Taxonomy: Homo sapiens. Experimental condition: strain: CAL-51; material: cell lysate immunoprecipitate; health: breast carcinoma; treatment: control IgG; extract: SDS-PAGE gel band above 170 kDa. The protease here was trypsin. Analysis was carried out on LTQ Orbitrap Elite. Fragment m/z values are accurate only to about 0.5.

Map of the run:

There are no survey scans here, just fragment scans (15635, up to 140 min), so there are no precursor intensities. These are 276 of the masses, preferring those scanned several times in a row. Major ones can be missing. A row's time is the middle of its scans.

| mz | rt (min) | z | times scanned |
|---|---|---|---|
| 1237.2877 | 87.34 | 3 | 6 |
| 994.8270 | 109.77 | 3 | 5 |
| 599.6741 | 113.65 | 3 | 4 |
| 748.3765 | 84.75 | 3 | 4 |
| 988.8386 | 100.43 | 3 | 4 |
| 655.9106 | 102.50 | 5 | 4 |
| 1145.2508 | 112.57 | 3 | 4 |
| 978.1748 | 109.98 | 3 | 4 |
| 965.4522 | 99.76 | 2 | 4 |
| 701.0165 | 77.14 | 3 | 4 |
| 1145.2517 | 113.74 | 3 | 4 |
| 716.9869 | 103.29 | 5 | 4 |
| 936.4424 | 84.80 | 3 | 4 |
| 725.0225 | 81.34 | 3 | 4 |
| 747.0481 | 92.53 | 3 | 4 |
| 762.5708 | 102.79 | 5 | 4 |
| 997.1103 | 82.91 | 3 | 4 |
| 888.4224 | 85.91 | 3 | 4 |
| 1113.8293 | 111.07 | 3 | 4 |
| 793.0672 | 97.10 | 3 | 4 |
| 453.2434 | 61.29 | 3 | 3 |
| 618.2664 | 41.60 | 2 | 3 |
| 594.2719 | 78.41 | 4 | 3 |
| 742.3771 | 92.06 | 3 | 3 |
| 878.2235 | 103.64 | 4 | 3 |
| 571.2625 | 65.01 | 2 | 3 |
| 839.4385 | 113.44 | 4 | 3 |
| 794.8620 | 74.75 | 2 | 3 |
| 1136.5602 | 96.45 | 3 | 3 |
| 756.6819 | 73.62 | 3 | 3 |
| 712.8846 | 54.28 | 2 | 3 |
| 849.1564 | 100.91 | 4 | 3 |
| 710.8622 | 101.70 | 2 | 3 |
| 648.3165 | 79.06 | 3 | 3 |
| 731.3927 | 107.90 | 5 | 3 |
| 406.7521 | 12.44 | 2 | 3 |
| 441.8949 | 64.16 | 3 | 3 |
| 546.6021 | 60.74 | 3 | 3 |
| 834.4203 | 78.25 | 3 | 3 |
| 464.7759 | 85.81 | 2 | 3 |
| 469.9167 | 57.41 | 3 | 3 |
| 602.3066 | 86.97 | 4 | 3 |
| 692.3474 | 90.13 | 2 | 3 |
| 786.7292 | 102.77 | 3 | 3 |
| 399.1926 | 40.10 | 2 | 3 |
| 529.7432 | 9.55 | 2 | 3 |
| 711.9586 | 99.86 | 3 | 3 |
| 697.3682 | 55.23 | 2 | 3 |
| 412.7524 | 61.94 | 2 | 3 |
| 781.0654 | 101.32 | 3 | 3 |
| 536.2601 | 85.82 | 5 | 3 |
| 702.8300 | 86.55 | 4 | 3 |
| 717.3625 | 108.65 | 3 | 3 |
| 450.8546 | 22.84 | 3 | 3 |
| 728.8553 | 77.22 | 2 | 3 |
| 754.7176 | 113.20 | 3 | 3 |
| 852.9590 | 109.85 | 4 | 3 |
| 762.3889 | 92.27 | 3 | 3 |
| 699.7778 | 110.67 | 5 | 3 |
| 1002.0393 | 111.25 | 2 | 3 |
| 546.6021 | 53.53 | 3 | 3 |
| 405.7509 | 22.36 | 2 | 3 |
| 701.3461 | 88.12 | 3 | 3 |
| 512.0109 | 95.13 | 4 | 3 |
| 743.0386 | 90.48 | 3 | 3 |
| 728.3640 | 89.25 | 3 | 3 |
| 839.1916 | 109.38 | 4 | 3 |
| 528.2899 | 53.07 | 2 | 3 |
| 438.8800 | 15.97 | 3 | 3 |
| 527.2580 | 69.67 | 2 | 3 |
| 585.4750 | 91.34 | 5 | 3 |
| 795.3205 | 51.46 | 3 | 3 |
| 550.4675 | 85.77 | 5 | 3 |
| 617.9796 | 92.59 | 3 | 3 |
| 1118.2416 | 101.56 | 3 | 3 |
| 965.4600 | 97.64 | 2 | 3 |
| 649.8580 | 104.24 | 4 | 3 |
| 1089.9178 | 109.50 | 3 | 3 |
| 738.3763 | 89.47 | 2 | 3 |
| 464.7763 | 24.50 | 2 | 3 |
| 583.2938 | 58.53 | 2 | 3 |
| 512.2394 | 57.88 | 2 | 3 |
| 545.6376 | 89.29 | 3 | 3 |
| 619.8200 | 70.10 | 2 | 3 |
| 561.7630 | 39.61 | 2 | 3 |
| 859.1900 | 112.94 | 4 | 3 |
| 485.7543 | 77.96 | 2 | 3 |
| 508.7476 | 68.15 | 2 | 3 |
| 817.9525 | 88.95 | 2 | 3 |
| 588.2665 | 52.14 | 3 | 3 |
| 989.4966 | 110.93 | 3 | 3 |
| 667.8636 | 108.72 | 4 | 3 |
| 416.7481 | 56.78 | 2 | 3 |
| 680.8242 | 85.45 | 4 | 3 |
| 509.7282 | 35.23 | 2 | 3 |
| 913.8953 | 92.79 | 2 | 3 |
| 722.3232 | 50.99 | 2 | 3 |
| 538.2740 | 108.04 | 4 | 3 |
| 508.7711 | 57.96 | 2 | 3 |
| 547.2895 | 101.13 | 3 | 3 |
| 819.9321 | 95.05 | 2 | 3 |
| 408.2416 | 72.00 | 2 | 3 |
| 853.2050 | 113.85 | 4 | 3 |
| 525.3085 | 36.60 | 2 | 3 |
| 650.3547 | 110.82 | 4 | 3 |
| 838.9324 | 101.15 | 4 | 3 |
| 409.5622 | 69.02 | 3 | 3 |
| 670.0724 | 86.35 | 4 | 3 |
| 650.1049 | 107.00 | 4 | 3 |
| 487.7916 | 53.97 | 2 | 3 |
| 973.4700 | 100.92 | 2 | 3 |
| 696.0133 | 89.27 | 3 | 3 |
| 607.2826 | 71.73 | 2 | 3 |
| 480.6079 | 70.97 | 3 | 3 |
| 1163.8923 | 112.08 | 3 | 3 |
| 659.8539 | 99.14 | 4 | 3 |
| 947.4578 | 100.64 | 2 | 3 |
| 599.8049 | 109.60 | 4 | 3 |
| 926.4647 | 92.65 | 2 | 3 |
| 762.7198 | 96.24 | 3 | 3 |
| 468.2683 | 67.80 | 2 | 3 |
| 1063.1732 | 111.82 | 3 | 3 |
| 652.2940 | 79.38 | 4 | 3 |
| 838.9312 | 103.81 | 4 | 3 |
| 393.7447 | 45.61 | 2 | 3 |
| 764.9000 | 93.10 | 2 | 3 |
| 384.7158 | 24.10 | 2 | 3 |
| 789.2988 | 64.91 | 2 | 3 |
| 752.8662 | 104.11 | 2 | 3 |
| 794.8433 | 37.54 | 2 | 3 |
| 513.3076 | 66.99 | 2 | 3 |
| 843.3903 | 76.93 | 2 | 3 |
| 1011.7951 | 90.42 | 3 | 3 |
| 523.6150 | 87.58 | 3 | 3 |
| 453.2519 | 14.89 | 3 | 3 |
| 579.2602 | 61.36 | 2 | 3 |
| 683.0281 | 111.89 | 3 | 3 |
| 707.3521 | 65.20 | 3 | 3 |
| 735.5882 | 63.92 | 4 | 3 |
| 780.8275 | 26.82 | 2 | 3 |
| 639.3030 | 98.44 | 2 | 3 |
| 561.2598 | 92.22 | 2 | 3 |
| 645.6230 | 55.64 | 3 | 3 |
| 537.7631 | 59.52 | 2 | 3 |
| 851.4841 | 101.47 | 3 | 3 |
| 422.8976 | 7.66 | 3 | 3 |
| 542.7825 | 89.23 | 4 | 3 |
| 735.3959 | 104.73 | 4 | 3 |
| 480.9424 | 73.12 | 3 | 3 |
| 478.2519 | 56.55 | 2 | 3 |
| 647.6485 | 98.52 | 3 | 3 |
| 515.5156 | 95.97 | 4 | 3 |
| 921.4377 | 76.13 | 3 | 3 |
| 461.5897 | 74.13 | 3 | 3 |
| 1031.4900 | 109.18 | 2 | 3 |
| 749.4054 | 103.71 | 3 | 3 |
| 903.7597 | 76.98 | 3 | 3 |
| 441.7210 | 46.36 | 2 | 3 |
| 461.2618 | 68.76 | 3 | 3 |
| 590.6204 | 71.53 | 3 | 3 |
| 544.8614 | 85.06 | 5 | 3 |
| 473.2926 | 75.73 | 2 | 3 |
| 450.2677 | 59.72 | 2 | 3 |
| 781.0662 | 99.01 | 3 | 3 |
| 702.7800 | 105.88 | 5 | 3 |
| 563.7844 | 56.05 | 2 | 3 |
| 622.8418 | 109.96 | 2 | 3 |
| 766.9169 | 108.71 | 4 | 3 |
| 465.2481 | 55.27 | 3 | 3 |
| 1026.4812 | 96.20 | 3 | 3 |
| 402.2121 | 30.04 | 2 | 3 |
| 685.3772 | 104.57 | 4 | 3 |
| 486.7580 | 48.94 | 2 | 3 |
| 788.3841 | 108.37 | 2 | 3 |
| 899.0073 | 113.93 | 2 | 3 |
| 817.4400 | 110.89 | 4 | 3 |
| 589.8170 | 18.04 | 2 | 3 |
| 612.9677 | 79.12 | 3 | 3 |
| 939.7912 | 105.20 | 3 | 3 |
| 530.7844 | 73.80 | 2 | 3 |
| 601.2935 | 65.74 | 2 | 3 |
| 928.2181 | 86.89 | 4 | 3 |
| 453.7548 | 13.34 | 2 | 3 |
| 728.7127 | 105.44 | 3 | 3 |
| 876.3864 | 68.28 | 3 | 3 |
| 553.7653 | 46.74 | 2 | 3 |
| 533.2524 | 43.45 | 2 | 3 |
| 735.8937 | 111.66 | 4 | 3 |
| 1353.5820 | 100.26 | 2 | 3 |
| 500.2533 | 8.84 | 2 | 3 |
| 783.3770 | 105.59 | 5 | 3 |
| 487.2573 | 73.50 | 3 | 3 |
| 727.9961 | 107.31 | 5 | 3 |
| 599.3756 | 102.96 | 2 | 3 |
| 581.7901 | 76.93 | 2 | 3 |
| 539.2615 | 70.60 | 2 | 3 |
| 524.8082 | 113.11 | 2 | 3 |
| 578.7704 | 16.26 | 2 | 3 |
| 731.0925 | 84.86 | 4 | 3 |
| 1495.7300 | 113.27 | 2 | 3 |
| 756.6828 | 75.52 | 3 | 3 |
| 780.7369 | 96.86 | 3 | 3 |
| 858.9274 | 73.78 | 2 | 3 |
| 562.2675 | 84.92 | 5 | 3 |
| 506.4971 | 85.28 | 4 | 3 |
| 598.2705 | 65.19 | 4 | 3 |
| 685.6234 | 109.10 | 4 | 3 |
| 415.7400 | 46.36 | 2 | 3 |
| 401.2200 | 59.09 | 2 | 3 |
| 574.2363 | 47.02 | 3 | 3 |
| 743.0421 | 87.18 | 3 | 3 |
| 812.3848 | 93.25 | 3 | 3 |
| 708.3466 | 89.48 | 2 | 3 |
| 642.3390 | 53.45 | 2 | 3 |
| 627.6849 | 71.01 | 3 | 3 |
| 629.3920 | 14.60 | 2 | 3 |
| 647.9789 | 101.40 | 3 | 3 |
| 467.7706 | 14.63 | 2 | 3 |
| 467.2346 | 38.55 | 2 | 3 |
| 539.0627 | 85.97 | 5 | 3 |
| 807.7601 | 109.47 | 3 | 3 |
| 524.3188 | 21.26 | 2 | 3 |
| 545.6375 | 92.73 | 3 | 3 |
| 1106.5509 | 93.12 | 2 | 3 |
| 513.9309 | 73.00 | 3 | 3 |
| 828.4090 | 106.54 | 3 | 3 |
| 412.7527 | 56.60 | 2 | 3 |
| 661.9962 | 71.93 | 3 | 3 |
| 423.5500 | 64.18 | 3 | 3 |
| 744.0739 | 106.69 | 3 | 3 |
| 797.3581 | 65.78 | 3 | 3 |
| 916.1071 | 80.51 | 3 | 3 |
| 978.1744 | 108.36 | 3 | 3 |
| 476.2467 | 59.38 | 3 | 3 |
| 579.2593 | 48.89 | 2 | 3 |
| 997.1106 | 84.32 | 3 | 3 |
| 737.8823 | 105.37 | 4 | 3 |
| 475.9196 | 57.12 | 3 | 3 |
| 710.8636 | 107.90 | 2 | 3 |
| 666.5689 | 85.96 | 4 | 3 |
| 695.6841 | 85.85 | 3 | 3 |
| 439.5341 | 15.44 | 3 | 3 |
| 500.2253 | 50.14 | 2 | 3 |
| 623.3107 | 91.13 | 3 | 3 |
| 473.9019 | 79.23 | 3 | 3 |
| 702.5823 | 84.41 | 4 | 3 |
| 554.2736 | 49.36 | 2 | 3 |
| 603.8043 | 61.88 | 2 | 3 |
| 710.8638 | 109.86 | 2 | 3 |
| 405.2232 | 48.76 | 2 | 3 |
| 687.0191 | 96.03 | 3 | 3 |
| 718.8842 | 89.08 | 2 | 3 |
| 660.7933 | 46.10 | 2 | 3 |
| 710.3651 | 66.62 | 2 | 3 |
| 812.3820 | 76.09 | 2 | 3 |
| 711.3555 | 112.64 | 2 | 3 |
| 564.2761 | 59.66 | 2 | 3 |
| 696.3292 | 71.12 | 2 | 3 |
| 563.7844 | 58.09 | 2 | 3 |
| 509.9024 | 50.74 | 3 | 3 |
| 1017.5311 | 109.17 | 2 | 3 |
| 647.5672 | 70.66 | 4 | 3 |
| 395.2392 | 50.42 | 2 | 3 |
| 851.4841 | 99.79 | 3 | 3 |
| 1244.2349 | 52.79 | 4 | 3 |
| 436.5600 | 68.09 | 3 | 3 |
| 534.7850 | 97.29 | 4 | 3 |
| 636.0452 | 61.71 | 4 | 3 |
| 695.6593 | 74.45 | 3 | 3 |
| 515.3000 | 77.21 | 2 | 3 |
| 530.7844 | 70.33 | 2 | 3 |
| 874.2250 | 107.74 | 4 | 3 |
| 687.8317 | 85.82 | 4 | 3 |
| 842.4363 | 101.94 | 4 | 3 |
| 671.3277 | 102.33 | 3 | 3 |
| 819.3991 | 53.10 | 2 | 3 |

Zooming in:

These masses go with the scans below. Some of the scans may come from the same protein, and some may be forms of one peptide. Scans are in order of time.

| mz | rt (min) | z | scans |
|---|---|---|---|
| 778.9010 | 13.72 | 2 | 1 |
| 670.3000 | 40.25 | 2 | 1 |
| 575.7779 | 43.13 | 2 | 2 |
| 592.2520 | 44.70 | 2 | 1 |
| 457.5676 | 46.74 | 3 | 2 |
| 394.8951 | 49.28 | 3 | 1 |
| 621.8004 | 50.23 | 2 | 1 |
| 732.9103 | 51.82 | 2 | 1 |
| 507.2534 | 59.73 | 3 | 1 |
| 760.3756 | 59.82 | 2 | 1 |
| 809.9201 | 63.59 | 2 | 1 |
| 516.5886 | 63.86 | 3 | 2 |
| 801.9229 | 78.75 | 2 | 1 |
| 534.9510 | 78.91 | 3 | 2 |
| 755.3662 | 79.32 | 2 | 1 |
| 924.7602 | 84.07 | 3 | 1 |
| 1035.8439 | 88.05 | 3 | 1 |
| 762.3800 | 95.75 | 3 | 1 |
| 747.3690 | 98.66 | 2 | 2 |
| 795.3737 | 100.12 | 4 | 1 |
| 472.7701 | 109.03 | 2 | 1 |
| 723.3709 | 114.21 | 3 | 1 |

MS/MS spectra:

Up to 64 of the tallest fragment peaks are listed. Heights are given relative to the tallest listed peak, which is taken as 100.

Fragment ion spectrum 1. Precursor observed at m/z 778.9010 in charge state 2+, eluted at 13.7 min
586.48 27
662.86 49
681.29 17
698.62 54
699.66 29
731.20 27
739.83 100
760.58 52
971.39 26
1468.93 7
ID: EEPTESQGLAARLR (prob. 0.60)
Fragment assignments:
y5: 586.48
b9: 971.39
y6-18: 681.29

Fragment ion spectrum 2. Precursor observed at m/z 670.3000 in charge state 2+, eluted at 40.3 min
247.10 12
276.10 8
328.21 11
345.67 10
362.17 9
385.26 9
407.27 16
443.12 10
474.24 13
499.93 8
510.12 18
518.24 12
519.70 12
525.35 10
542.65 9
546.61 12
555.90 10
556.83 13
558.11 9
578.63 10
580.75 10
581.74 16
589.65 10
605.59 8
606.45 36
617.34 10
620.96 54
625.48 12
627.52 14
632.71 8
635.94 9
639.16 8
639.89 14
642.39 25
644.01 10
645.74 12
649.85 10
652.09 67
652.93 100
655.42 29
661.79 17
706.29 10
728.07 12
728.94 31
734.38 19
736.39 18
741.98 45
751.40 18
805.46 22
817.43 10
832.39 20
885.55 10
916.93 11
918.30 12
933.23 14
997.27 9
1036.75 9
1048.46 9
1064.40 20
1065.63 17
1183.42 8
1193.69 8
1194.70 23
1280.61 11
ID: RSTEMEAQMEK (prob. 0.99)
Fragment assignments:
y2: 276.10
y3: 407.27
y5: 606.45
y10: 1183.42
b4: 474.24
b5: 605.59
b6: 734.38
b7: 805.46
b9: 1064.40
b10: 1193.69
y4-17: 518.24
b3-17: 328.21

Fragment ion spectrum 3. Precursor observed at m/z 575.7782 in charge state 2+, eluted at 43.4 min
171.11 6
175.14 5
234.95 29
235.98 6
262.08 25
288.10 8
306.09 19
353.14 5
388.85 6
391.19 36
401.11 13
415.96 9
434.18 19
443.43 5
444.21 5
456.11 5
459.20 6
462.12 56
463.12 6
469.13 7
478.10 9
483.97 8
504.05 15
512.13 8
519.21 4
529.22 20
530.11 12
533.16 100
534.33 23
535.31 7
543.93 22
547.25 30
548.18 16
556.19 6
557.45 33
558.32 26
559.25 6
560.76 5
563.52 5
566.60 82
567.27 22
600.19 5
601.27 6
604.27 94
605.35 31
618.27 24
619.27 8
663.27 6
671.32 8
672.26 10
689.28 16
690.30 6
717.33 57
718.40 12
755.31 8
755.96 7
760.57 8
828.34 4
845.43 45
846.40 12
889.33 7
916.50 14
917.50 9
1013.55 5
ID: M[Oxidation]SAQLAAAESR (prob. 0.99)
Fragment assignments:
y1: 175.14
y2: 262.08
y3: 391.19
y4: 462.12
y5: 533.16
y6: 604.27
y7: 717.33
y8: 845.43
y9: 916.50
b2: 234.95
b3: 306.09
b4: 434.18
b5: 547.25
b6: 618.27
b7: 689.28
b9: 889.33
y8-17: 828.34
b3-18: 288.10
b5-18: 529.22
b6-18: 600.19
b6-17: 601.27
b7-18: 671.32
b7-17: 672.26
a5: 519.21
precursor-18^2: 566.60
y4 iso1: 463.12
y5 iso1: 534.33
y6 iso1: 605.35
b6 iso1: 619.27
b7 iso1: 690.30
y7 iso1: 718.40
y8 iso1: 846.40
y9 iso1: 917.50

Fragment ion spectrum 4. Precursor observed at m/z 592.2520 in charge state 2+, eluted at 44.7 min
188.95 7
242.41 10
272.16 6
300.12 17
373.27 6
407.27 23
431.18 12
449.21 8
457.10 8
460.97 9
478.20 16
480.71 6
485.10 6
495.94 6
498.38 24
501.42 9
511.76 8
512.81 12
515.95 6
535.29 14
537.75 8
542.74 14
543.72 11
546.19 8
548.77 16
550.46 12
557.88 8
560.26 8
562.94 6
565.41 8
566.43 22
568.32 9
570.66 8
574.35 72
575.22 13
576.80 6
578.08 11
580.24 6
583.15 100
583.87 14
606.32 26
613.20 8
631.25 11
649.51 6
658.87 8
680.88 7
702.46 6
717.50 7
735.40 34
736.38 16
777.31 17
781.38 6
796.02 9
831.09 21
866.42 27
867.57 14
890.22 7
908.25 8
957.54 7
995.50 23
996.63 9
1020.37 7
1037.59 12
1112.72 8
Compared with scan 2, this peptide measures about 156.10 Da lighter. Recurring here: scan 2's y3 and y5. Moved by the same mass: that scan's b5 to 449.21 (b4 here), b9 to 908.25 (b8 here).
ID: STEMEAQMEK (prob. 0.99)
Fragment assignments:
y3: 407.27
y4: 535.29
y5: 606.32
y6: 735.40
y7: 866.42
y8: 995.50
y8^2: 498.38
y9^2: 548.77
b4: 449.21
b7: 777.31
b8: 908.25
y6-18: 717.50
b3-18: 300.12
b4-18: 431.18
b5-18: 560.26
b6-18: 631.25
b9-17: 1020.37
precursor-18^2: 583.15
y6 iso1: 736.38
y7 iso1: 867.57
y8 iso1: 996.63

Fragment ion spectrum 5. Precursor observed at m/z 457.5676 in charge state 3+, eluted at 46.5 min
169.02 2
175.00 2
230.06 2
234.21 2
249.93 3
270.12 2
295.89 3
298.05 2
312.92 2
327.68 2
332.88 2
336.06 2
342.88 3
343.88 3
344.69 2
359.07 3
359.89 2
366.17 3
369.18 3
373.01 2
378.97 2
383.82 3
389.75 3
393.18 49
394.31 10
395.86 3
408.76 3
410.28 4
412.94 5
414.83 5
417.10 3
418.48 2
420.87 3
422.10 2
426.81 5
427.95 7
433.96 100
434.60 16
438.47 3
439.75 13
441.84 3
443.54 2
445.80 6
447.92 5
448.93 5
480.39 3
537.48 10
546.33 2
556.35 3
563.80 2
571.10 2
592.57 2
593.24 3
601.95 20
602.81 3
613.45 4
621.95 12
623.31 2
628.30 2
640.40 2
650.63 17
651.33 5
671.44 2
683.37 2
ID: APEDAAGAAAEAAKK (prob. 0.90)
Fragment assignments:
y5: 546.33
y12^2: 537.48
y13^2: 601.95
y14^2: 650.63
y14^3: 433.96
b2: 169.02
b8: 683.37

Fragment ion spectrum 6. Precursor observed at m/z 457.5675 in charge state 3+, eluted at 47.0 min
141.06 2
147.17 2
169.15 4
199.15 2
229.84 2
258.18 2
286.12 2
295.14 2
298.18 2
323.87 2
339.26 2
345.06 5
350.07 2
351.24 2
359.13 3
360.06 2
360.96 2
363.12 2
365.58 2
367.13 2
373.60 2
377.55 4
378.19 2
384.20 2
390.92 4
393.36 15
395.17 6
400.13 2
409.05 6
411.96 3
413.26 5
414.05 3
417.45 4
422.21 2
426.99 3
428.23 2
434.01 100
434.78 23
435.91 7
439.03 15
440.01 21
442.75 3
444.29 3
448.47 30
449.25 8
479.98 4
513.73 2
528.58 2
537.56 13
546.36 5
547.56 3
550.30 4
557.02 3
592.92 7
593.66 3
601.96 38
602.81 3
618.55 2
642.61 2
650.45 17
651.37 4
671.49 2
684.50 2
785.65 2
Same precursor as scan 5. The peaks in common include scan 5's b2, y5, y12^2, y13^2, y14^2 and y14^3.
ID: APEDAAGAAAEAAKK (prob. 0.99)
Fragment assignments:
y4: 417.45
y5: 546.36
y10^2: 444.29
y11^2: 479.98
y12^2: 537.56
y13^2: 601.96
y14^2: 650.45
y14^3: 434.01
b2: 169.15
b3: 298.18
b4-18: 395.17

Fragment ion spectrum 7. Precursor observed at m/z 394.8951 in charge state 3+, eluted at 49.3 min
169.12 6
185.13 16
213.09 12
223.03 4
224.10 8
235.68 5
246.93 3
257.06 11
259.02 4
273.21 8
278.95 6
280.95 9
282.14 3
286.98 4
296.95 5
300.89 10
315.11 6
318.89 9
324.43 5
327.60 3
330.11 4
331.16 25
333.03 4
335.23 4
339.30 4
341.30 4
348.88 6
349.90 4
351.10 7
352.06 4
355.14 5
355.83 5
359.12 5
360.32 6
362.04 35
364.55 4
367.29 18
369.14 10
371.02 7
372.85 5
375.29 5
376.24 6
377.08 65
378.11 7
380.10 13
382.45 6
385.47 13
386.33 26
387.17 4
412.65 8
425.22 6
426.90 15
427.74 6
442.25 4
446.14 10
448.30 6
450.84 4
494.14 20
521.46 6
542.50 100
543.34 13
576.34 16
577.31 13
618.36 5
ID: no confident match

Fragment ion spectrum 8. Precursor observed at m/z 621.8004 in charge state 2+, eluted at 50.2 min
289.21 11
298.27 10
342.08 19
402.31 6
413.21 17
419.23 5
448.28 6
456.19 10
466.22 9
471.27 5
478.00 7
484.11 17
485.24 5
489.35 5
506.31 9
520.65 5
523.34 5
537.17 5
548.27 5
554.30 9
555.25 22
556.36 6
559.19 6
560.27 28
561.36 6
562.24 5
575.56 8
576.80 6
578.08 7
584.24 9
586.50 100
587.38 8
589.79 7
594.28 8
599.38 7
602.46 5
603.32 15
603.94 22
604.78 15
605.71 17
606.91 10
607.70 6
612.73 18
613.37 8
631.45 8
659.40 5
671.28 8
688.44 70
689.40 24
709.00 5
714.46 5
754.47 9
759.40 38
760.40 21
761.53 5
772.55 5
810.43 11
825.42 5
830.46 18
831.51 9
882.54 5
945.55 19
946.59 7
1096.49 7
Relative to scan 6, this peptide measures about 128.09 Da lighter. Shared peaks include that scan's b3. Shifted by that mass, divided by the ion's charge: scan 6's y4 to 289.21 (y3 here), y14^2 to 586.50 (y13^2 here).
ID: APEDAAGAAAEAAK (prob. 0.99)
Fragment assignments:
y3: 289.21
y5: 489.35
y6: 560.27
y7: 631.45
y8: 688.44
y9: 759.40
y10: 830.46
y11: 945.55
y13^2: 586.50
b3: 298.27
b4: 413.21
b5: 484.11
b6: 555.25
b9: 754.47
b10: 825.42
b13: 1096.49
y5-18: 471.27
y8-17: 671.28
b5-18: 466.22
b6-18: 537.17
b7-18: 594.28
a5: 456.19
a7: 584.24
precursor-18^2: 612.73
b5 iso1: 485.24
b6 iso1: 556.36
y6 iso1: 561.36
y8 iso1: 689.40
y9 iso1: 760.40
y10 iso1: 831.51
y11 iso1: 946.59

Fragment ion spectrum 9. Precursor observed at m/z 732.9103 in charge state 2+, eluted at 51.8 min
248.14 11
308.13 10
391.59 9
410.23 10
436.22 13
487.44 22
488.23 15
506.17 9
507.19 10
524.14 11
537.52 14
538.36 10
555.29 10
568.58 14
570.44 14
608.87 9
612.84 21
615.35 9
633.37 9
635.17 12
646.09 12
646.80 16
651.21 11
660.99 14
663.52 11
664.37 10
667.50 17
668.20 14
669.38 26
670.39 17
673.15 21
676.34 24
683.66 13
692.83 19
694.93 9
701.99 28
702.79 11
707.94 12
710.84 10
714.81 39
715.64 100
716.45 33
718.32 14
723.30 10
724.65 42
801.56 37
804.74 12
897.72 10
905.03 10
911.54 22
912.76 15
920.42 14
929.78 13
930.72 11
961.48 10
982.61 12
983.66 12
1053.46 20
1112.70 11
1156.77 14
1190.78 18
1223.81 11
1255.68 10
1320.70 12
ID: LQLQALEQEHKK (prob. 0.99)
Fragment assignments:
y5: 669.38
y7: 911.54
y8: 982.61
y10: 1223.81
b6: 667.50
b9: 1053.46
b10: 1190.78

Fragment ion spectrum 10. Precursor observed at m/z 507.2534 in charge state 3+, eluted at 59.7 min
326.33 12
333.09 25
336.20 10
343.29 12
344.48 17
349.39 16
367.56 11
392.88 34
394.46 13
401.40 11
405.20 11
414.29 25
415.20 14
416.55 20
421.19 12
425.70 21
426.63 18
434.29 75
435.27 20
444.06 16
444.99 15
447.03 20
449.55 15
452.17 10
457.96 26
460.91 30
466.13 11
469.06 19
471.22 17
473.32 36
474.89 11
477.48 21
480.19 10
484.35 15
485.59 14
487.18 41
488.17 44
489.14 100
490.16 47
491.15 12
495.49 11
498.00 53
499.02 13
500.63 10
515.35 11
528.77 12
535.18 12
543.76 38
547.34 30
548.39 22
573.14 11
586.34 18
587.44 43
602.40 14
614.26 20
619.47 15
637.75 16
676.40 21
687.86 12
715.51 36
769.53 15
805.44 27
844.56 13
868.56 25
ID: KTNELEEELSAEK (prob. 0.99)
Fragment assignments:
y4: 434.29
y5: 547.34
y6: 676.40
y7: 805.44
b4: 473.32
b5: 586.34
b6: 715.51
b8^2: 487.18
b9^2: 543.76
b10^2: 587.44
y4 iso1: 435.27

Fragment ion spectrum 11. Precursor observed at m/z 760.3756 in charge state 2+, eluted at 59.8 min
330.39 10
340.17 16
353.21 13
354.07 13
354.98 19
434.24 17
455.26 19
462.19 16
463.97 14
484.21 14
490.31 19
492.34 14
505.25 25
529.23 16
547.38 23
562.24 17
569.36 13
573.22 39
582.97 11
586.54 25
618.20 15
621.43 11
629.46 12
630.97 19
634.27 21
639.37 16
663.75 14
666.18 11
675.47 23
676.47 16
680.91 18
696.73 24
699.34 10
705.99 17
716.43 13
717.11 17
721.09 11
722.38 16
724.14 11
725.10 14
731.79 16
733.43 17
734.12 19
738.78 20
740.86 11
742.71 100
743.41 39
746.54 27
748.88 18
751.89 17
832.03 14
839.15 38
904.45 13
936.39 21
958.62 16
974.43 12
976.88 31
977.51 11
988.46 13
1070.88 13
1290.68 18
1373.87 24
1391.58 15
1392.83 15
ID: KTNELEEELSAEK (prob. 0.90)
Fragment assignments:
y4: 434.24
y5: 547.38
y11: 1290.68
y12: 1391.58
b4-18: 455.26
b5-17: 569.36

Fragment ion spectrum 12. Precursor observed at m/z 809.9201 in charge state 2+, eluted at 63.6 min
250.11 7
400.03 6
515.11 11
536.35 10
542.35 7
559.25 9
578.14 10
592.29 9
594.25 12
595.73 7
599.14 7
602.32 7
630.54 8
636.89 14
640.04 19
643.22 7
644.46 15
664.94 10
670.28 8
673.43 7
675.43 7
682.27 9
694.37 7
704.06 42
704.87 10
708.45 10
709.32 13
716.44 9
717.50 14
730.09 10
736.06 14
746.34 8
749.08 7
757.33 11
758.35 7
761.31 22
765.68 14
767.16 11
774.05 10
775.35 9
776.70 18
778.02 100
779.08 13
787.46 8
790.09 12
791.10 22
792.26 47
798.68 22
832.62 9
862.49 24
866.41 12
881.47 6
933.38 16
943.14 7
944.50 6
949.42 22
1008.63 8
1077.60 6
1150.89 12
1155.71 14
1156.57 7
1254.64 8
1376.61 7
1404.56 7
ID: VIEEAQKLEDVM[Oxidation]AK (prob. 0.99)
Fragment assignments:
y6: 708.45
y8: 949.42
y9: 1077.60
y12^2: 704.06
b5: 542.35
b6: 670.28
b7: 798.68
b7^2: 400.03
b10: 1155.71
b11: 1254.64
y11-18^2: 630.54
b10 iso1: 1156.57

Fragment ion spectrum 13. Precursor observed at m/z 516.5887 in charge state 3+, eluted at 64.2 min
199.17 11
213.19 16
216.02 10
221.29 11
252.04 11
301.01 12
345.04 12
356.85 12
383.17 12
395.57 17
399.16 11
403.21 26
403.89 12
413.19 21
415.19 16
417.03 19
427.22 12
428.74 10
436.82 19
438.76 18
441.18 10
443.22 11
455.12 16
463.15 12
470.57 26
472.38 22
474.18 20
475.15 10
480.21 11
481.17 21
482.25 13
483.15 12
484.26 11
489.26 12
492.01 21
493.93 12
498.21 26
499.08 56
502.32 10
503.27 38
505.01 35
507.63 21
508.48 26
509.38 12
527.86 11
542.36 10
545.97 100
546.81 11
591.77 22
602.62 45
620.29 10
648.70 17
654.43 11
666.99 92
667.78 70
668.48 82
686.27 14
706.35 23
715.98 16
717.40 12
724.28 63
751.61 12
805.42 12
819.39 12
ID: TNELEEELSAEKR (prob. 0.99)
Fragment assignments:
y4: 503.27
y7^2: 417.03
y8^2: 481.17
y9^2: 545.97
y10^2: 602.62
y11^2: 666.99
y12^2: 724.28
b2: 216.02
b3: 345.04

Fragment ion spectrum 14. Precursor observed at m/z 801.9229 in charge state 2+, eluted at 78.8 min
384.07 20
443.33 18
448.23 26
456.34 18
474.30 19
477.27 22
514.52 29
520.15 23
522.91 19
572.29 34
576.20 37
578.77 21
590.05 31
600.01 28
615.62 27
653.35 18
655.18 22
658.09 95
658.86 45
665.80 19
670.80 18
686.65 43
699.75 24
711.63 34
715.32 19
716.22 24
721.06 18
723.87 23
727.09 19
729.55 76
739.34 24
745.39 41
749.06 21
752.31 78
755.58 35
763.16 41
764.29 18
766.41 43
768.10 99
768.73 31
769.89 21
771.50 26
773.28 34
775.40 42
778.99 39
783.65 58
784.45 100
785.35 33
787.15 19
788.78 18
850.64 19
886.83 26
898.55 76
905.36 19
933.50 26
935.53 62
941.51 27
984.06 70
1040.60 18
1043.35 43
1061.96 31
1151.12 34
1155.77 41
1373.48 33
ID: VIEEAQKLEDVMAK (prob. 0.90)
Fragment assignments:
y4: 448.23
y8: 933.50
y13^2: 752.31
b8^2: 456.34
b9: 1040.60
b10: 1155.77
b6-17: 653.35
a4: 443.33

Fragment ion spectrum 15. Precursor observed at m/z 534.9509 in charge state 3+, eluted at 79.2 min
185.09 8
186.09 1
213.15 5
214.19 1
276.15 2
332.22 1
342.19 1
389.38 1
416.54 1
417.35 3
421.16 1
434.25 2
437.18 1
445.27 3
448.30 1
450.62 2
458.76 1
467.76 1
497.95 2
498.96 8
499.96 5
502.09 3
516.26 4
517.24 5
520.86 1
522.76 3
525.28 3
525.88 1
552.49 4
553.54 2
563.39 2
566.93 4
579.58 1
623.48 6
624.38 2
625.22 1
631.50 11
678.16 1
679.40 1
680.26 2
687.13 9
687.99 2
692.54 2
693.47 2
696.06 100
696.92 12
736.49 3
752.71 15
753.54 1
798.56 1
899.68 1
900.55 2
ID: VIEEAQKLEDVMAK (prob. 0.99)
Fragment assignments:
y5: 563.39
y6: 692.54
y10^2: 566.93
y11^2: 631.50
y12^2: 696.06
y13^2: 752.71
b2: 213.15
y12-18^2: 687.13
a2: 185.09

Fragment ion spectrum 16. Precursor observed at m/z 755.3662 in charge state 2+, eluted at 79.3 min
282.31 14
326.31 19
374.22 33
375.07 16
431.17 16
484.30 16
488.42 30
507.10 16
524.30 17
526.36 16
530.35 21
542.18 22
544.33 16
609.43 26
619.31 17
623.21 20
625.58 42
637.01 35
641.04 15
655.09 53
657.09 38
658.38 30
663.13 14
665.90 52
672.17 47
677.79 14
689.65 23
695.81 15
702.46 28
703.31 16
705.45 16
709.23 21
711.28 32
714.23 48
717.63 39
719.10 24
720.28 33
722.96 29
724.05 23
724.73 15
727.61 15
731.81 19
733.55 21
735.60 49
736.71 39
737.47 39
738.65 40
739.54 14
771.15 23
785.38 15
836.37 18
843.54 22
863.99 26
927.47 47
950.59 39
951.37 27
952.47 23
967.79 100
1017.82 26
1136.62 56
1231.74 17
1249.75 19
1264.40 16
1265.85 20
ID: M[Oxidation]LLSVM[Oxidation]EGELEAR (prob. 0.99)
Fragment assignments:
y4: 488.42
y8: 950.59
y10: 1136.62
y11: 1249.75
y11^2: 625.58
b3: 374.22
b7: 836.37
y7-18: 785.38
y11-18: 1231.74

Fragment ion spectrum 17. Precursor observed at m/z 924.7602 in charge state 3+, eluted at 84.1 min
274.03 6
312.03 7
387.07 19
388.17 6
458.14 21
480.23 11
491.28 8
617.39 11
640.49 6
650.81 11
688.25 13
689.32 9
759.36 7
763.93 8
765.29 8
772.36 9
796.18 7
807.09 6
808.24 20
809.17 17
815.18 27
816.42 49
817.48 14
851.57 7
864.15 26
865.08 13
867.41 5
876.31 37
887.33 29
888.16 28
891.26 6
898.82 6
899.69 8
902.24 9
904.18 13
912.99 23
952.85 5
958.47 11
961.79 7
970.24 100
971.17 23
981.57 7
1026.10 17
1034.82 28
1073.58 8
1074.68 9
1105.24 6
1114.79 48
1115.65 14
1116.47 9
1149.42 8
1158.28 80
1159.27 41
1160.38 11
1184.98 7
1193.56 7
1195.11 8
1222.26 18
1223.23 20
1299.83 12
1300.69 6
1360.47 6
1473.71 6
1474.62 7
ID: [Acetyl]-ATDGASC[Carbamidomethyl]EPDLSRAPEDAAGAAAEAAKK (prob. 0.99)
Fragment assignments:
y6: 617.39
y7: 688.25
y8: 759.36
y9: 816.42
y10: 887.33
y11: 958.47
y12: 1073.58
y14^2: 650.81
y16^2: 763.93
y18^2: 864.15
y20^2: 970.24
y22^2: 1114.79
y23^2: 1158.28
y23^3: 772.36
y24^2: 1193.56
y24^3: 796.18
y25^2: 1222.26
y25^3: 815.18
b4: 387.07
b5: 458.14
b14: 1473.71
b27^3: 876.31
b3-18: 312.03
b17-18^2: 898.82
b4 iso1: 388.17
y9 iso1: 817.48
b14 iso1: 1474.62

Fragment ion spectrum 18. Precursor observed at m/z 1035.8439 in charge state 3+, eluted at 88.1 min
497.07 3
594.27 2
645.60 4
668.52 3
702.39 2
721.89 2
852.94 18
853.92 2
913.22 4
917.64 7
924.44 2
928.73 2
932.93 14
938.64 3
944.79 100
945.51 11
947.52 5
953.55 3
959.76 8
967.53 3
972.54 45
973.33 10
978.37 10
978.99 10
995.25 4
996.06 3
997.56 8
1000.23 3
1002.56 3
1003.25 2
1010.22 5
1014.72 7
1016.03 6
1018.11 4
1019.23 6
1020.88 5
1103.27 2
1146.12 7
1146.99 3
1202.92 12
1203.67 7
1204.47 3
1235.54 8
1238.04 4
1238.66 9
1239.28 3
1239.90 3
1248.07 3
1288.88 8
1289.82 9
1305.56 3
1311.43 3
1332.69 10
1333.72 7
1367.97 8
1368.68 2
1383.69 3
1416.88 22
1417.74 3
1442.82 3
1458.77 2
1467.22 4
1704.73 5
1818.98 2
ID: ATTPASTANSDVATIPTDTPLKEEN[Deamidated]EGFVK (prob. 0.60)
Fragment assignments:
y15: 1704.73
y15^2: 852.94
y21^2: 1146.12
y22^2: 1202.92
y23^2: 1238.66
y25^2: 1332.69
y27^2: 1416.88
y27^3: 944.79
y28^2: 1467.22
y28-18^3: 972.54
b15-18: 1383.69

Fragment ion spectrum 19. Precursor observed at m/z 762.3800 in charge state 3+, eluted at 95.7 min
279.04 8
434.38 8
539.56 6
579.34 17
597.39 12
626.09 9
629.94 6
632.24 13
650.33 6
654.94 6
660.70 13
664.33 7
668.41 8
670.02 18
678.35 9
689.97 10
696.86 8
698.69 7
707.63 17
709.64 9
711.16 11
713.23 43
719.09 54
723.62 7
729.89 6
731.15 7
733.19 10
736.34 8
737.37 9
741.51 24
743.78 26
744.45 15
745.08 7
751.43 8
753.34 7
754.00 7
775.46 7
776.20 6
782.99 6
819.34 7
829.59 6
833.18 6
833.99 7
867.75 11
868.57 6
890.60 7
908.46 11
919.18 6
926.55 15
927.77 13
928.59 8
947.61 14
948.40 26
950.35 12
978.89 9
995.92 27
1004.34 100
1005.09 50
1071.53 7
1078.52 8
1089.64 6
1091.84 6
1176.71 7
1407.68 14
ID: unknown

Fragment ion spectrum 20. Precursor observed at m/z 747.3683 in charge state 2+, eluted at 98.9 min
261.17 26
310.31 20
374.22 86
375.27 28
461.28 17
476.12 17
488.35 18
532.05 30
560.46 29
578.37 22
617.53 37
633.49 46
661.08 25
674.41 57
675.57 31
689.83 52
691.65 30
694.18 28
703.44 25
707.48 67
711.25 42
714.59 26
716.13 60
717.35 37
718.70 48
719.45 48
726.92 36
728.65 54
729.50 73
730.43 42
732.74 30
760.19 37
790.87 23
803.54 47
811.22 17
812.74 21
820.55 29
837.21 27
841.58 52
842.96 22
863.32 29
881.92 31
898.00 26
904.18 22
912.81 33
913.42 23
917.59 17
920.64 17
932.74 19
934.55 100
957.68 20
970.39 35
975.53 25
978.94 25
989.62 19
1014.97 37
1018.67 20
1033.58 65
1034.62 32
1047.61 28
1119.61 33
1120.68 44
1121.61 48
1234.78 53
Relative to scan 16, the neutral mass is about 16.00 Da lighter. Shared peaks include scan 16's b3 and y4. Shifted by that mass: scan 16's b7 to 820.55, y8 to 934.55, y10 to 1120.68.
ID: M[Oxidation]LLSVMEGELEAR (prob. 0.99)
Fragment assignments:
y3: 375.27
y4: 488.35
y6: 674.41
y7: 803.54
y8: 934.55
y9: 1033.58
y10: 1120.68
b2: 261.17
b3: 374.22
b4: 461.28
b5: 560.46
b7: 820.55
b10: 1119.61
y5 or y11^2: 617.53
y6 iso1: 675.57
y9 iso1: 1034.62

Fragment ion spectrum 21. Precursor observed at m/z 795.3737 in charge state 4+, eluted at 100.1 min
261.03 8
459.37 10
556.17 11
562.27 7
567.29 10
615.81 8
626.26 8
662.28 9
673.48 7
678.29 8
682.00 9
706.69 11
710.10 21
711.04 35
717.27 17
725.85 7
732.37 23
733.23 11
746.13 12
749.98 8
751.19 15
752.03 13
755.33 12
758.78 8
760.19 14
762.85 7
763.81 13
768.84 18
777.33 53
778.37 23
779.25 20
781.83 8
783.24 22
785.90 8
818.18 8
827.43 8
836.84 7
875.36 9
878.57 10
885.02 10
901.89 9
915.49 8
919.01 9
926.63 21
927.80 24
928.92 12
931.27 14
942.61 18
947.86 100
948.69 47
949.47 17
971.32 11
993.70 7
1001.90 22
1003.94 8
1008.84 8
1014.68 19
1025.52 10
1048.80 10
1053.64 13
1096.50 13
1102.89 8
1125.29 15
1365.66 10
ID: unassigned

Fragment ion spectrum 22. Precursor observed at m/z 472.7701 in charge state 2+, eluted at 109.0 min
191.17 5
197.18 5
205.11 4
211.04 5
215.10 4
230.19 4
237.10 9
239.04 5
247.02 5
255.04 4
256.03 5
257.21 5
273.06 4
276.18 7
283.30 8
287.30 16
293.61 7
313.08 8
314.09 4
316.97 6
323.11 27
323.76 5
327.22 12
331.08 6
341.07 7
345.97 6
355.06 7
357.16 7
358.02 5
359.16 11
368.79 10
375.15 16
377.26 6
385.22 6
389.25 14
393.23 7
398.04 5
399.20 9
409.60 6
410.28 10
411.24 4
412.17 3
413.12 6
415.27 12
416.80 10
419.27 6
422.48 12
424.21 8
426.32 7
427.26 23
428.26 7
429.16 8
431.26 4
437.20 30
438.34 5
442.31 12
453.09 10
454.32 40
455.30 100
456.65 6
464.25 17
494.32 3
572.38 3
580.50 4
ID: unidentified

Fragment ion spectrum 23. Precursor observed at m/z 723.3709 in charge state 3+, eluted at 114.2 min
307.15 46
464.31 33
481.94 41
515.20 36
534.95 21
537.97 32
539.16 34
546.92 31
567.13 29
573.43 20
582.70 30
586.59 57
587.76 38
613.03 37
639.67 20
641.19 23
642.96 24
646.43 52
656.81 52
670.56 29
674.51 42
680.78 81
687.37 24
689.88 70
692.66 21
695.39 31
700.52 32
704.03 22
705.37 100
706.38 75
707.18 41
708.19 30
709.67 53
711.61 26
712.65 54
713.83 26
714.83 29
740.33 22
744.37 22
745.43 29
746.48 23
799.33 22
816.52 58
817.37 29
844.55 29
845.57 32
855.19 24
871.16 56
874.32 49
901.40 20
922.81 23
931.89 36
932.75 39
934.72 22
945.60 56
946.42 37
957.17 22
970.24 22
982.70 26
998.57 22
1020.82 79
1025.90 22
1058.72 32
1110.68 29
ID: KPVC[Carbamidomethyl]TNPLSILEAVMAHC[Carbamidomethyl]K (prob. 0.99)
Fragment assignments:
y2: 307.15
y4: 515.20
y5: 646.43
y6: 745.43
y7: 816.52
y8: 945.60
y9: 1058.72
y18^2: 1020.82
b6: 700.52
b10: 1110.68
b13^2: 712.65
b17^2: 931.89
y10^2 or b5: 586.59
y16^2 or b17-18^2: 922.81
y7 iso1: 817.37
y8 iso1: 946.42

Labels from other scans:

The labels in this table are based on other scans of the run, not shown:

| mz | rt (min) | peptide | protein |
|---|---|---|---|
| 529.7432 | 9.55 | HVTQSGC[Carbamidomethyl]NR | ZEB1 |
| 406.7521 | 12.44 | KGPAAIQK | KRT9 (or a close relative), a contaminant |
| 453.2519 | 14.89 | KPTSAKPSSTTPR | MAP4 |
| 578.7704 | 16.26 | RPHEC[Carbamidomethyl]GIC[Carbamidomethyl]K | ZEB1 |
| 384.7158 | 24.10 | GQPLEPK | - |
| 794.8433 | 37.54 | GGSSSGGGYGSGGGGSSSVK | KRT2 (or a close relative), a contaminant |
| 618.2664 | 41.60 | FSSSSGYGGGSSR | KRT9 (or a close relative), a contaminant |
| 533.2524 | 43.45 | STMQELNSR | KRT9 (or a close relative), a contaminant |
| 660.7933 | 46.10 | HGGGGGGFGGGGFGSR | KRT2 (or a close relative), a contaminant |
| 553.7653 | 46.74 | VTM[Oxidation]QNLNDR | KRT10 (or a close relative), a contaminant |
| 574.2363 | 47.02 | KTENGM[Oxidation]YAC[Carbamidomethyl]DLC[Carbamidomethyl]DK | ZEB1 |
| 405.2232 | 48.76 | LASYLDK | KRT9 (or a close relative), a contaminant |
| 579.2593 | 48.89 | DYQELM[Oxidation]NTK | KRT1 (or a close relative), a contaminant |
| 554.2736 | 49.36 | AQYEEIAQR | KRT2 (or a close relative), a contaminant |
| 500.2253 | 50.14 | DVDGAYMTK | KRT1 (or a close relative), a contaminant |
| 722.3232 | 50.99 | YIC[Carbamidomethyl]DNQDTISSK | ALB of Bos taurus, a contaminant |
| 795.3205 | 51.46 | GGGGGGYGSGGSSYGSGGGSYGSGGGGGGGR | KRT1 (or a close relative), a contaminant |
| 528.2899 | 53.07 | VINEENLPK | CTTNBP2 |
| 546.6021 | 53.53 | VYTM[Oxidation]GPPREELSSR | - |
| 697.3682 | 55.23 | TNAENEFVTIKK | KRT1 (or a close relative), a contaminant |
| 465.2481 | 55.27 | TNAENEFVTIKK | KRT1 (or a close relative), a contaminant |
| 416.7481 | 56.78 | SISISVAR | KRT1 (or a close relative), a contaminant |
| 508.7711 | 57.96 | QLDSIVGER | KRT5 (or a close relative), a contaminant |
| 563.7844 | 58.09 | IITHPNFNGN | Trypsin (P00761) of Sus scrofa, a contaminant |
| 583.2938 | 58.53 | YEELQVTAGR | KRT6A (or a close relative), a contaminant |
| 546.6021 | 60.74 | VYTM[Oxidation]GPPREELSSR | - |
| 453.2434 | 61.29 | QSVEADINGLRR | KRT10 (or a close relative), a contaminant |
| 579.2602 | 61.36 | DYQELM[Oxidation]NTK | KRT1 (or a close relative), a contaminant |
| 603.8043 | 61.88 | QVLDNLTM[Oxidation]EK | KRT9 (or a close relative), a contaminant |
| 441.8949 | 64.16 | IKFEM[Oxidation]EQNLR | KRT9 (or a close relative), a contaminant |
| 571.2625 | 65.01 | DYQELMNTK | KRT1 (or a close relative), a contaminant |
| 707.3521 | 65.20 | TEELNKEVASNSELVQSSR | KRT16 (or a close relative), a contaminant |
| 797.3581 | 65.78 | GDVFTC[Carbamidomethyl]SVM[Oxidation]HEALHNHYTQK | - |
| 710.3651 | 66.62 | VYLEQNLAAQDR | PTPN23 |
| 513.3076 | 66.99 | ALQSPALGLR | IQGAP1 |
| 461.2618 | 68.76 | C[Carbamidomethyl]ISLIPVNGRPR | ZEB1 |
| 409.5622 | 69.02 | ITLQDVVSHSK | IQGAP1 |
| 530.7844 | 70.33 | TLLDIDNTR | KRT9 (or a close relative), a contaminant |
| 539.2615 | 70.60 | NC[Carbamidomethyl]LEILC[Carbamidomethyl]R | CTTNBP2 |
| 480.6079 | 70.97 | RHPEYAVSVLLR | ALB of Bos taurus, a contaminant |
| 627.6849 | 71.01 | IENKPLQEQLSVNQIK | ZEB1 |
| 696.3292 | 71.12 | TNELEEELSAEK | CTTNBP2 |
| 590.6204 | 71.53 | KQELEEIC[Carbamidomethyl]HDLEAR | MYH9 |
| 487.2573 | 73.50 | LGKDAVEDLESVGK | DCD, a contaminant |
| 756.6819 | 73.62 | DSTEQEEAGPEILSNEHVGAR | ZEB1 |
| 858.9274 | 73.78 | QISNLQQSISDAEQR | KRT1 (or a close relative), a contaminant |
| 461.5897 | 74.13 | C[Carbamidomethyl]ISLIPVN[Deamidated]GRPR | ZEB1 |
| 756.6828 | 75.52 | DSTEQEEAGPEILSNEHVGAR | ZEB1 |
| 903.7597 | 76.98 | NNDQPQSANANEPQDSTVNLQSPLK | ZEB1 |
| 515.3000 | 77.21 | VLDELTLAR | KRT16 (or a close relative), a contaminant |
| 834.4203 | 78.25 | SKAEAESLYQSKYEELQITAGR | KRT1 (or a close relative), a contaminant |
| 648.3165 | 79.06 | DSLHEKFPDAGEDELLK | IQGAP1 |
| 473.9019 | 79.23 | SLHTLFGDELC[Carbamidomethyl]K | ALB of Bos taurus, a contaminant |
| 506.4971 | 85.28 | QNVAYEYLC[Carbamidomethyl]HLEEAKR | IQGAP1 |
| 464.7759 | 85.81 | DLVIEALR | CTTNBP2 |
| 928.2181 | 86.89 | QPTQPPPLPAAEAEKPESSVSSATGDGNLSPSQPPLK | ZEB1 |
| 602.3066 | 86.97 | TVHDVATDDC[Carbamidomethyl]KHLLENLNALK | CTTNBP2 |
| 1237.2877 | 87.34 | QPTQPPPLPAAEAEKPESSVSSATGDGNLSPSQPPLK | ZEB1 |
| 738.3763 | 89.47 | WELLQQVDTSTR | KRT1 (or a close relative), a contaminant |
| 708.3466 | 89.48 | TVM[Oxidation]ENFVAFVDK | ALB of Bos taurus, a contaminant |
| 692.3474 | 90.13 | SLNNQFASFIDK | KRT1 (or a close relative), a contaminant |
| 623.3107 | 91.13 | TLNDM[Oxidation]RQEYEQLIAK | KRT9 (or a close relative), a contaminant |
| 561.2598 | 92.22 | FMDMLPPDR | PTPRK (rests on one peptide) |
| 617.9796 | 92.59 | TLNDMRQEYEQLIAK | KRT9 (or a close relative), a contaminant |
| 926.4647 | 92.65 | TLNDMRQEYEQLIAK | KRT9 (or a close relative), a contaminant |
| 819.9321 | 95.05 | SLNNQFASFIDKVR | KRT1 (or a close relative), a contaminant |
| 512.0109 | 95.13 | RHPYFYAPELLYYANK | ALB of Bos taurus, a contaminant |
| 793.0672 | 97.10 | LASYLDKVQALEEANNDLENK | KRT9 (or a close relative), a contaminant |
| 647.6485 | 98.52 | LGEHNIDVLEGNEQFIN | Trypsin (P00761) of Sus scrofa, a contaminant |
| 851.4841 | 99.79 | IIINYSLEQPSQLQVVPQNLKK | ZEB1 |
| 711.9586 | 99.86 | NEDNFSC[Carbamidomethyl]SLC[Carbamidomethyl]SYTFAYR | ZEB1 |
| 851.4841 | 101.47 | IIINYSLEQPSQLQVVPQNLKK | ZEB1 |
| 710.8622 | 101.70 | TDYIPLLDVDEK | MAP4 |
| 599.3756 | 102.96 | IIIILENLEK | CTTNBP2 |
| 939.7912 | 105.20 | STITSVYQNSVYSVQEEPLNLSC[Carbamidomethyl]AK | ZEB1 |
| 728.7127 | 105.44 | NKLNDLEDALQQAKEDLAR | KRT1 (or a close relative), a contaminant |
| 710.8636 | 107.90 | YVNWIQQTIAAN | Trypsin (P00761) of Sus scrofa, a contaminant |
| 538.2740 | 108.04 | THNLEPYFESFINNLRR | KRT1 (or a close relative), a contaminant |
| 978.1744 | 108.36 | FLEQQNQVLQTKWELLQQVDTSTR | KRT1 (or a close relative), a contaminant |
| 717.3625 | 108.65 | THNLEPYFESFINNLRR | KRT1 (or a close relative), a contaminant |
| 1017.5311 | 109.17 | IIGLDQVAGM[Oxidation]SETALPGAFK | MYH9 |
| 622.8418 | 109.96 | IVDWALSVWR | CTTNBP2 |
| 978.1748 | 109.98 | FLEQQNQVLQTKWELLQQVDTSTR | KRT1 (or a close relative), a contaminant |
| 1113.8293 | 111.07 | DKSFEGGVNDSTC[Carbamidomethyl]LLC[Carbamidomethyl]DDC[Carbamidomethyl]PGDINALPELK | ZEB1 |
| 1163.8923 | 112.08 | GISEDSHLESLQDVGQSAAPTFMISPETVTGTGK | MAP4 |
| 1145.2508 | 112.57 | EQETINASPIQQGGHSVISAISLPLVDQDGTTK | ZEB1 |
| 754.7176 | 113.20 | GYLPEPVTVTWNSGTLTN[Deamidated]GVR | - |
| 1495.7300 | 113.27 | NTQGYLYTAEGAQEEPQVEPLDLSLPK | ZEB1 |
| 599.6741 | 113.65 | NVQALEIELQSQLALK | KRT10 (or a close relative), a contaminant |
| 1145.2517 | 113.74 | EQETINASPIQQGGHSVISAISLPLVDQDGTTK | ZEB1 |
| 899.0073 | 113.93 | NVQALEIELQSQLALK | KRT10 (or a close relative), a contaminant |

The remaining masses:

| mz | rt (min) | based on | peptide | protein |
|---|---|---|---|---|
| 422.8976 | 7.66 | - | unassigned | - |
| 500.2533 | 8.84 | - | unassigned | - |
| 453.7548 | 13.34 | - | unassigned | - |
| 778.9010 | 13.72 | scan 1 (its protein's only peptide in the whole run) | EEPTESQGLAARLR (uncertain) | PHRF1, if the peptide is right (rests on one peptide) |
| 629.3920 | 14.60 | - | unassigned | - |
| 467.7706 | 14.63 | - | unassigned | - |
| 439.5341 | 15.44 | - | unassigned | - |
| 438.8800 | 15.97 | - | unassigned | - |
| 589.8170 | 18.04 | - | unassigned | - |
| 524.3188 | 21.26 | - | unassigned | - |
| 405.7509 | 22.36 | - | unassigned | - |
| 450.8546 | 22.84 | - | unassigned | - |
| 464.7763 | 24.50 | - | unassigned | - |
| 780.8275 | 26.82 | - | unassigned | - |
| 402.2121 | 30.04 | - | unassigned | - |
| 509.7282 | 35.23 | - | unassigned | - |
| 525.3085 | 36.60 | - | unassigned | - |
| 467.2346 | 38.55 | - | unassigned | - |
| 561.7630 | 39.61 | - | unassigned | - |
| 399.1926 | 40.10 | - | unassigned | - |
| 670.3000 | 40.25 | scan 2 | RSTEMEAQMEK | CTTNBP2 |
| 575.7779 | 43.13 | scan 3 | M[Oxidation]SAQLAAAESR | CTTNBP2 |
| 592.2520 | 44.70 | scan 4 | STEMEAQMEK | CTTNBP2 |
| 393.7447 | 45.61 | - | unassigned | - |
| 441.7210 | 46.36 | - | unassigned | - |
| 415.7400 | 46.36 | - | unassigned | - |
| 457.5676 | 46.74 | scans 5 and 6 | APEDAAGAAAEAAKK | CTTNBP2 |
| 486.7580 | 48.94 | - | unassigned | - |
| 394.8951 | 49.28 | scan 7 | unassigned | - |
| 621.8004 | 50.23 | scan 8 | APEDAAGAAAEAAK | CTTNBP2 |
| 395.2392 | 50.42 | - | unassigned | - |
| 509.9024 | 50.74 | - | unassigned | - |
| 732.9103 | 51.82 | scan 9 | LQLQALEQEHKK | CTTNBP2 |
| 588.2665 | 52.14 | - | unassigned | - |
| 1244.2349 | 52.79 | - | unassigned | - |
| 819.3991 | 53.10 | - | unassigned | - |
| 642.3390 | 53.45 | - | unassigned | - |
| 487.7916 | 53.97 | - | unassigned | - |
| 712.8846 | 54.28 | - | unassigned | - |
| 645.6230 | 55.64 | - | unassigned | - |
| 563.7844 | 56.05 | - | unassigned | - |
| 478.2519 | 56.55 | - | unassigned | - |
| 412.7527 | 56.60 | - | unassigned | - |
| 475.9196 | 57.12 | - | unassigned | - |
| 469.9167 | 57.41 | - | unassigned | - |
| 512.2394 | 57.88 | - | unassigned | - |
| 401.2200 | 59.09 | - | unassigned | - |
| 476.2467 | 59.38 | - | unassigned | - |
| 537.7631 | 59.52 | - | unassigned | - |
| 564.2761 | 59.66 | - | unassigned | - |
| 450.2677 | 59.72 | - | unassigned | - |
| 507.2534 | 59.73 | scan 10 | KTNELEEELSAEK | CTTNBP2 |
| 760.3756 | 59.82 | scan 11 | KTNELEEELSAEK | CTTNBP2 |
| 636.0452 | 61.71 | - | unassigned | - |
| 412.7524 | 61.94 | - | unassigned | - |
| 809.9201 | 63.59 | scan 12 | VIEEAQKLEDVM[Oxidation]AK | CTTNBP2 |
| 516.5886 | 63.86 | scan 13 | TNELEEELSAEKR | CTTNBP2 |
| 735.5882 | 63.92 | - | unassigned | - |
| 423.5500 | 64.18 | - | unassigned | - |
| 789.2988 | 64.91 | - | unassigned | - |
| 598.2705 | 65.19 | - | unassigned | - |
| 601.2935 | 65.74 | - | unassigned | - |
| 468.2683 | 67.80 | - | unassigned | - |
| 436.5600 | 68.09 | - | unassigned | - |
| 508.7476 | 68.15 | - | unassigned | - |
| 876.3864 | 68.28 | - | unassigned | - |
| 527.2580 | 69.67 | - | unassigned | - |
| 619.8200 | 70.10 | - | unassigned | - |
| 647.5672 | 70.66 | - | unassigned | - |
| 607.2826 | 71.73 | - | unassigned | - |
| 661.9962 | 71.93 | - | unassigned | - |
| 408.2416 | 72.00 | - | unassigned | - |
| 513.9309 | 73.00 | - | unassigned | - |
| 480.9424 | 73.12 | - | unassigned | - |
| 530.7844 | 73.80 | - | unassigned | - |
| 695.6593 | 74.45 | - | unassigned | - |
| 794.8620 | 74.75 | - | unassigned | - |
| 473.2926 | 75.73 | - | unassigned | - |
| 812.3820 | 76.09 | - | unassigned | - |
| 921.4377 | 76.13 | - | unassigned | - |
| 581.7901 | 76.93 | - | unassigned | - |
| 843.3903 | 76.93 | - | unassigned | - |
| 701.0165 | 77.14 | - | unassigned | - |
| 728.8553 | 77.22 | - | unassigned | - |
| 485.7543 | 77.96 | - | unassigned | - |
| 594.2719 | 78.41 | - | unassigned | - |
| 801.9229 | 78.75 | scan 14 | VIEEAQKLEDVMAK | CTTNBP2 |
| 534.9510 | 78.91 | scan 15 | VIEEAQKLEDVMAK | CTTNBP2 |
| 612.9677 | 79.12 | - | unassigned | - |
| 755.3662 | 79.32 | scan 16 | M[Oxidation]LLSVM[Oxidation]EGELEAR | CTTNBP2 |
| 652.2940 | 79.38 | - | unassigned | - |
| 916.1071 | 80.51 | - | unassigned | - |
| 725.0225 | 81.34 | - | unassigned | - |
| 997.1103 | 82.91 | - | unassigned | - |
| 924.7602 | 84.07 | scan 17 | [Acetyl]-ATDGASC[Carbamidomethyl]EPDLSRAPEDAAGAAAEAAKK | CTTNBP2 |
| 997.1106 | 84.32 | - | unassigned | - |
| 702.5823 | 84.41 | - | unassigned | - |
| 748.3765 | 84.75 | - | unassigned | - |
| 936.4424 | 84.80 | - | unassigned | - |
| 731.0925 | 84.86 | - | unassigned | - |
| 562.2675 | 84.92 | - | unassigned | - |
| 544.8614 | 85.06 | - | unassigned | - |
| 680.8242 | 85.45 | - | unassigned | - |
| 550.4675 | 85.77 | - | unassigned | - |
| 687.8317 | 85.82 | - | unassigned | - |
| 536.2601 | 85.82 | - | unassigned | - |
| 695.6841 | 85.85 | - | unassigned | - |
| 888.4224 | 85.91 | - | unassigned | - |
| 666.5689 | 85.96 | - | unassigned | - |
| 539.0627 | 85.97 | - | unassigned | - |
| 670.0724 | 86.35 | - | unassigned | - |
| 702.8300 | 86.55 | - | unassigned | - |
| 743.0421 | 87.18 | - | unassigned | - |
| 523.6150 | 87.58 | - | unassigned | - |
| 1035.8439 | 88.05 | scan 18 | ATTPASTANSDVATIPTDTPLKEEN[Deamidated]EGFVK (uncertain) | SPAG9, if the peptide is right |
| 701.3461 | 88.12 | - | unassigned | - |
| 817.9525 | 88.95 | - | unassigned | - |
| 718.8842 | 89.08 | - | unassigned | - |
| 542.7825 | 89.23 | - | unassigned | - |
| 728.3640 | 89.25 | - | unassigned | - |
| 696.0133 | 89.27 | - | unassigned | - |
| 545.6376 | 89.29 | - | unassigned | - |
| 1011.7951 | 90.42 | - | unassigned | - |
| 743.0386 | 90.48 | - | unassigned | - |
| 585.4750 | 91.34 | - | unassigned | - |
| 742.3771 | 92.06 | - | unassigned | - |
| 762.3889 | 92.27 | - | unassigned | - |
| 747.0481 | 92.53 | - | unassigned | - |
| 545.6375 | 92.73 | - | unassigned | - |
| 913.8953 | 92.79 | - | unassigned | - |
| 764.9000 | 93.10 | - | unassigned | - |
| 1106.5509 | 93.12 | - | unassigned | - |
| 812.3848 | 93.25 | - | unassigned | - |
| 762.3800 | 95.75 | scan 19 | unassigned | - |
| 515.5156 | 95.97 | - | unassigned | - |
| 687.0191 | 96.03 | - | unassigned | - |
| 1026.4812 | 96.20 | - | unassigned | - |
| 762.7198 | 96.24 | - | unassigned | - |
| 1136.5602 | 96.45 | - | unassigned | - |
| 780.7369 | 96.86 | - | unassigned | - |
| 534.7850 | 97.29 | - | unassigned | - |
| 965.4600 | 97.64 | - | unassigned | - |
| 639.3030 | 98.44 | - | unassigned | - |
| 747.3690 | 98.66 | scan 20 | M[Oxidation]LLSVMEGELEAR | CTTNBP2 |
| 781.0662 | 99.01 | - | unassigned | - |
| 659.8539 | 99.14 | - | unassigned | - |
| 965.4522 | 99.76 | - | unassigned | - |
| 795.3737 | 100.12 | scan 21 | unassigned | - |
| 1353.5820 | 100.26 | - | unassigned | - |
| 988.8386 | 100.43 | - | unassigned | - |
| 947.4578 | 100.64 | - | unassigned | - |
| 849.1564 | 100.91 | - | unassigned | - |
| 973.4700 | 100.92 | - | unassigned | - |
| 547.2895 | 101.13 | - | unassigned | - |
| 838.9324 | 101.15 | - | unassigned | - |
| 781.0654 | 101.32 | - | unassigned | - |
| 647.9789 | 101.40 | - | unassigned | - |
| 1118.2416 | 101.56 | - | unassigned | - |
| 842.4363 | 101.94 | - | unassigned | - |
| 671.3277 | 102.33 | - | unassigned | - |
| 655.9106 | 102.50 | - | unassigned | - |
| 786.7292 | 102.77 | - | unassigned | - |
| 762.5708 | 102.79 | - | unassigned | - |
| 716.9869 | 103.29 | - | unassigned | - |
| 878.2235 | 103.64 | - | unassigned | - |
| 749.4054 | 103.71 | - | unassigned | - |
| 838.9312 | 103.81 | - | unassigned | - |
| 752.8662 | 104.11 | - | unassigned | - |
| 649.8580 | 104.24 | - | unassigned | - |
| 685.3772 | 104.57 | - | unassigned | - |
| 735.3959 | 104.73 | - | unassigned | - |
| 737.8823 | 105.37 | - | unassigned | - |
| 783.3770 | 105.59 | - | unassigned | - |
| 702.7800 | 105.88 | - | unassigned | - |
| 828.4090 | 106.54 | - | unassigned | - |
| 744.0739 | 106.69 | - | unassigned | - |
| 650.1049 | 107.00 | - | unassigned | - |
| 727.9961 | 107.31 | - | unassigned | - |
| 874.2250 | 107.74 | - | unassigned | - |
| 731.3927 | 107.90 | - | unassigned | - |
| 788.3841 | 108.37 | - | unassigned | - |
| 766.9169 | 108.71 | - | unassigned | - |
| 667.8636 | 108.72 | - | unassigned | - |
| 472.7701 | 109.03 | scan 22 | unassigned | - |
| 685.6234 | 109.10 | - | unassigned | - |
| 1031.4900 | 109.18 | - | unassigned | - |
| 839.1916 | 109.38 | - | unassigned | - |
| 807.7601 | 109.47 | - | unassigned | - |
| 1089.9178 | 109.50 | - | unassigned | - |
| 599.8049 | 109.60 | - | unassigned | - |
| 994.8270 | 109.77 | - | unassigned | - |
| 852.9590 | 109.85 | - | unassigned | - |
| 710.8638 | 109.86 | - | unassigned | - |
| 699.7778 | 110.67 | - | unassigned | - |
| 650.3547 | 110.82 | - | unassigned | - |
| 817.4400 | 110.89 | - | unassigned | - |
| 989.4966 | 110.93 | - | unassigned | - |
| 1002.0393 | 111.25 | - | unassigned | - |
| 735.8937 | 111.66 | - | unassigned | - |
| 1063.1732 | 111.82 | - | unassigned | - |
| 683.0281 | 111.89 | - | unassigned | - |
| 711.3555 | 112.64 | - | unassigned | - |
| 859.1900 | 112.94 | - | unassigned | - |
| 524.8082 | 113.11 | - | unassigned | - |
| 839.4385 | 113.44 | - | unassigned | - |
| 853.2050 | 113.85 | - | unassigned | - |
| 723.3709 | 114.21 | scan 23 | KPVC[Carbamidomethyl]TNPLSILEAVMAHC[Carbamidomethyl]K | CTTNBP2 |

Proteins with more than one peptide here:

- Scans 2, 3, 4, 5, 6, 8, 9, 10, 11, 12, 13, 14, 15, 16, 17, 20 and 23: 12 peptides of Cortactin-binding protein 2 (CTTNBP2, Q8WZ74). These scans cover residues 2-29, 43-55, 101-119, 125-135, 144-155, 185-198 and 205-229 of its 1663 residues.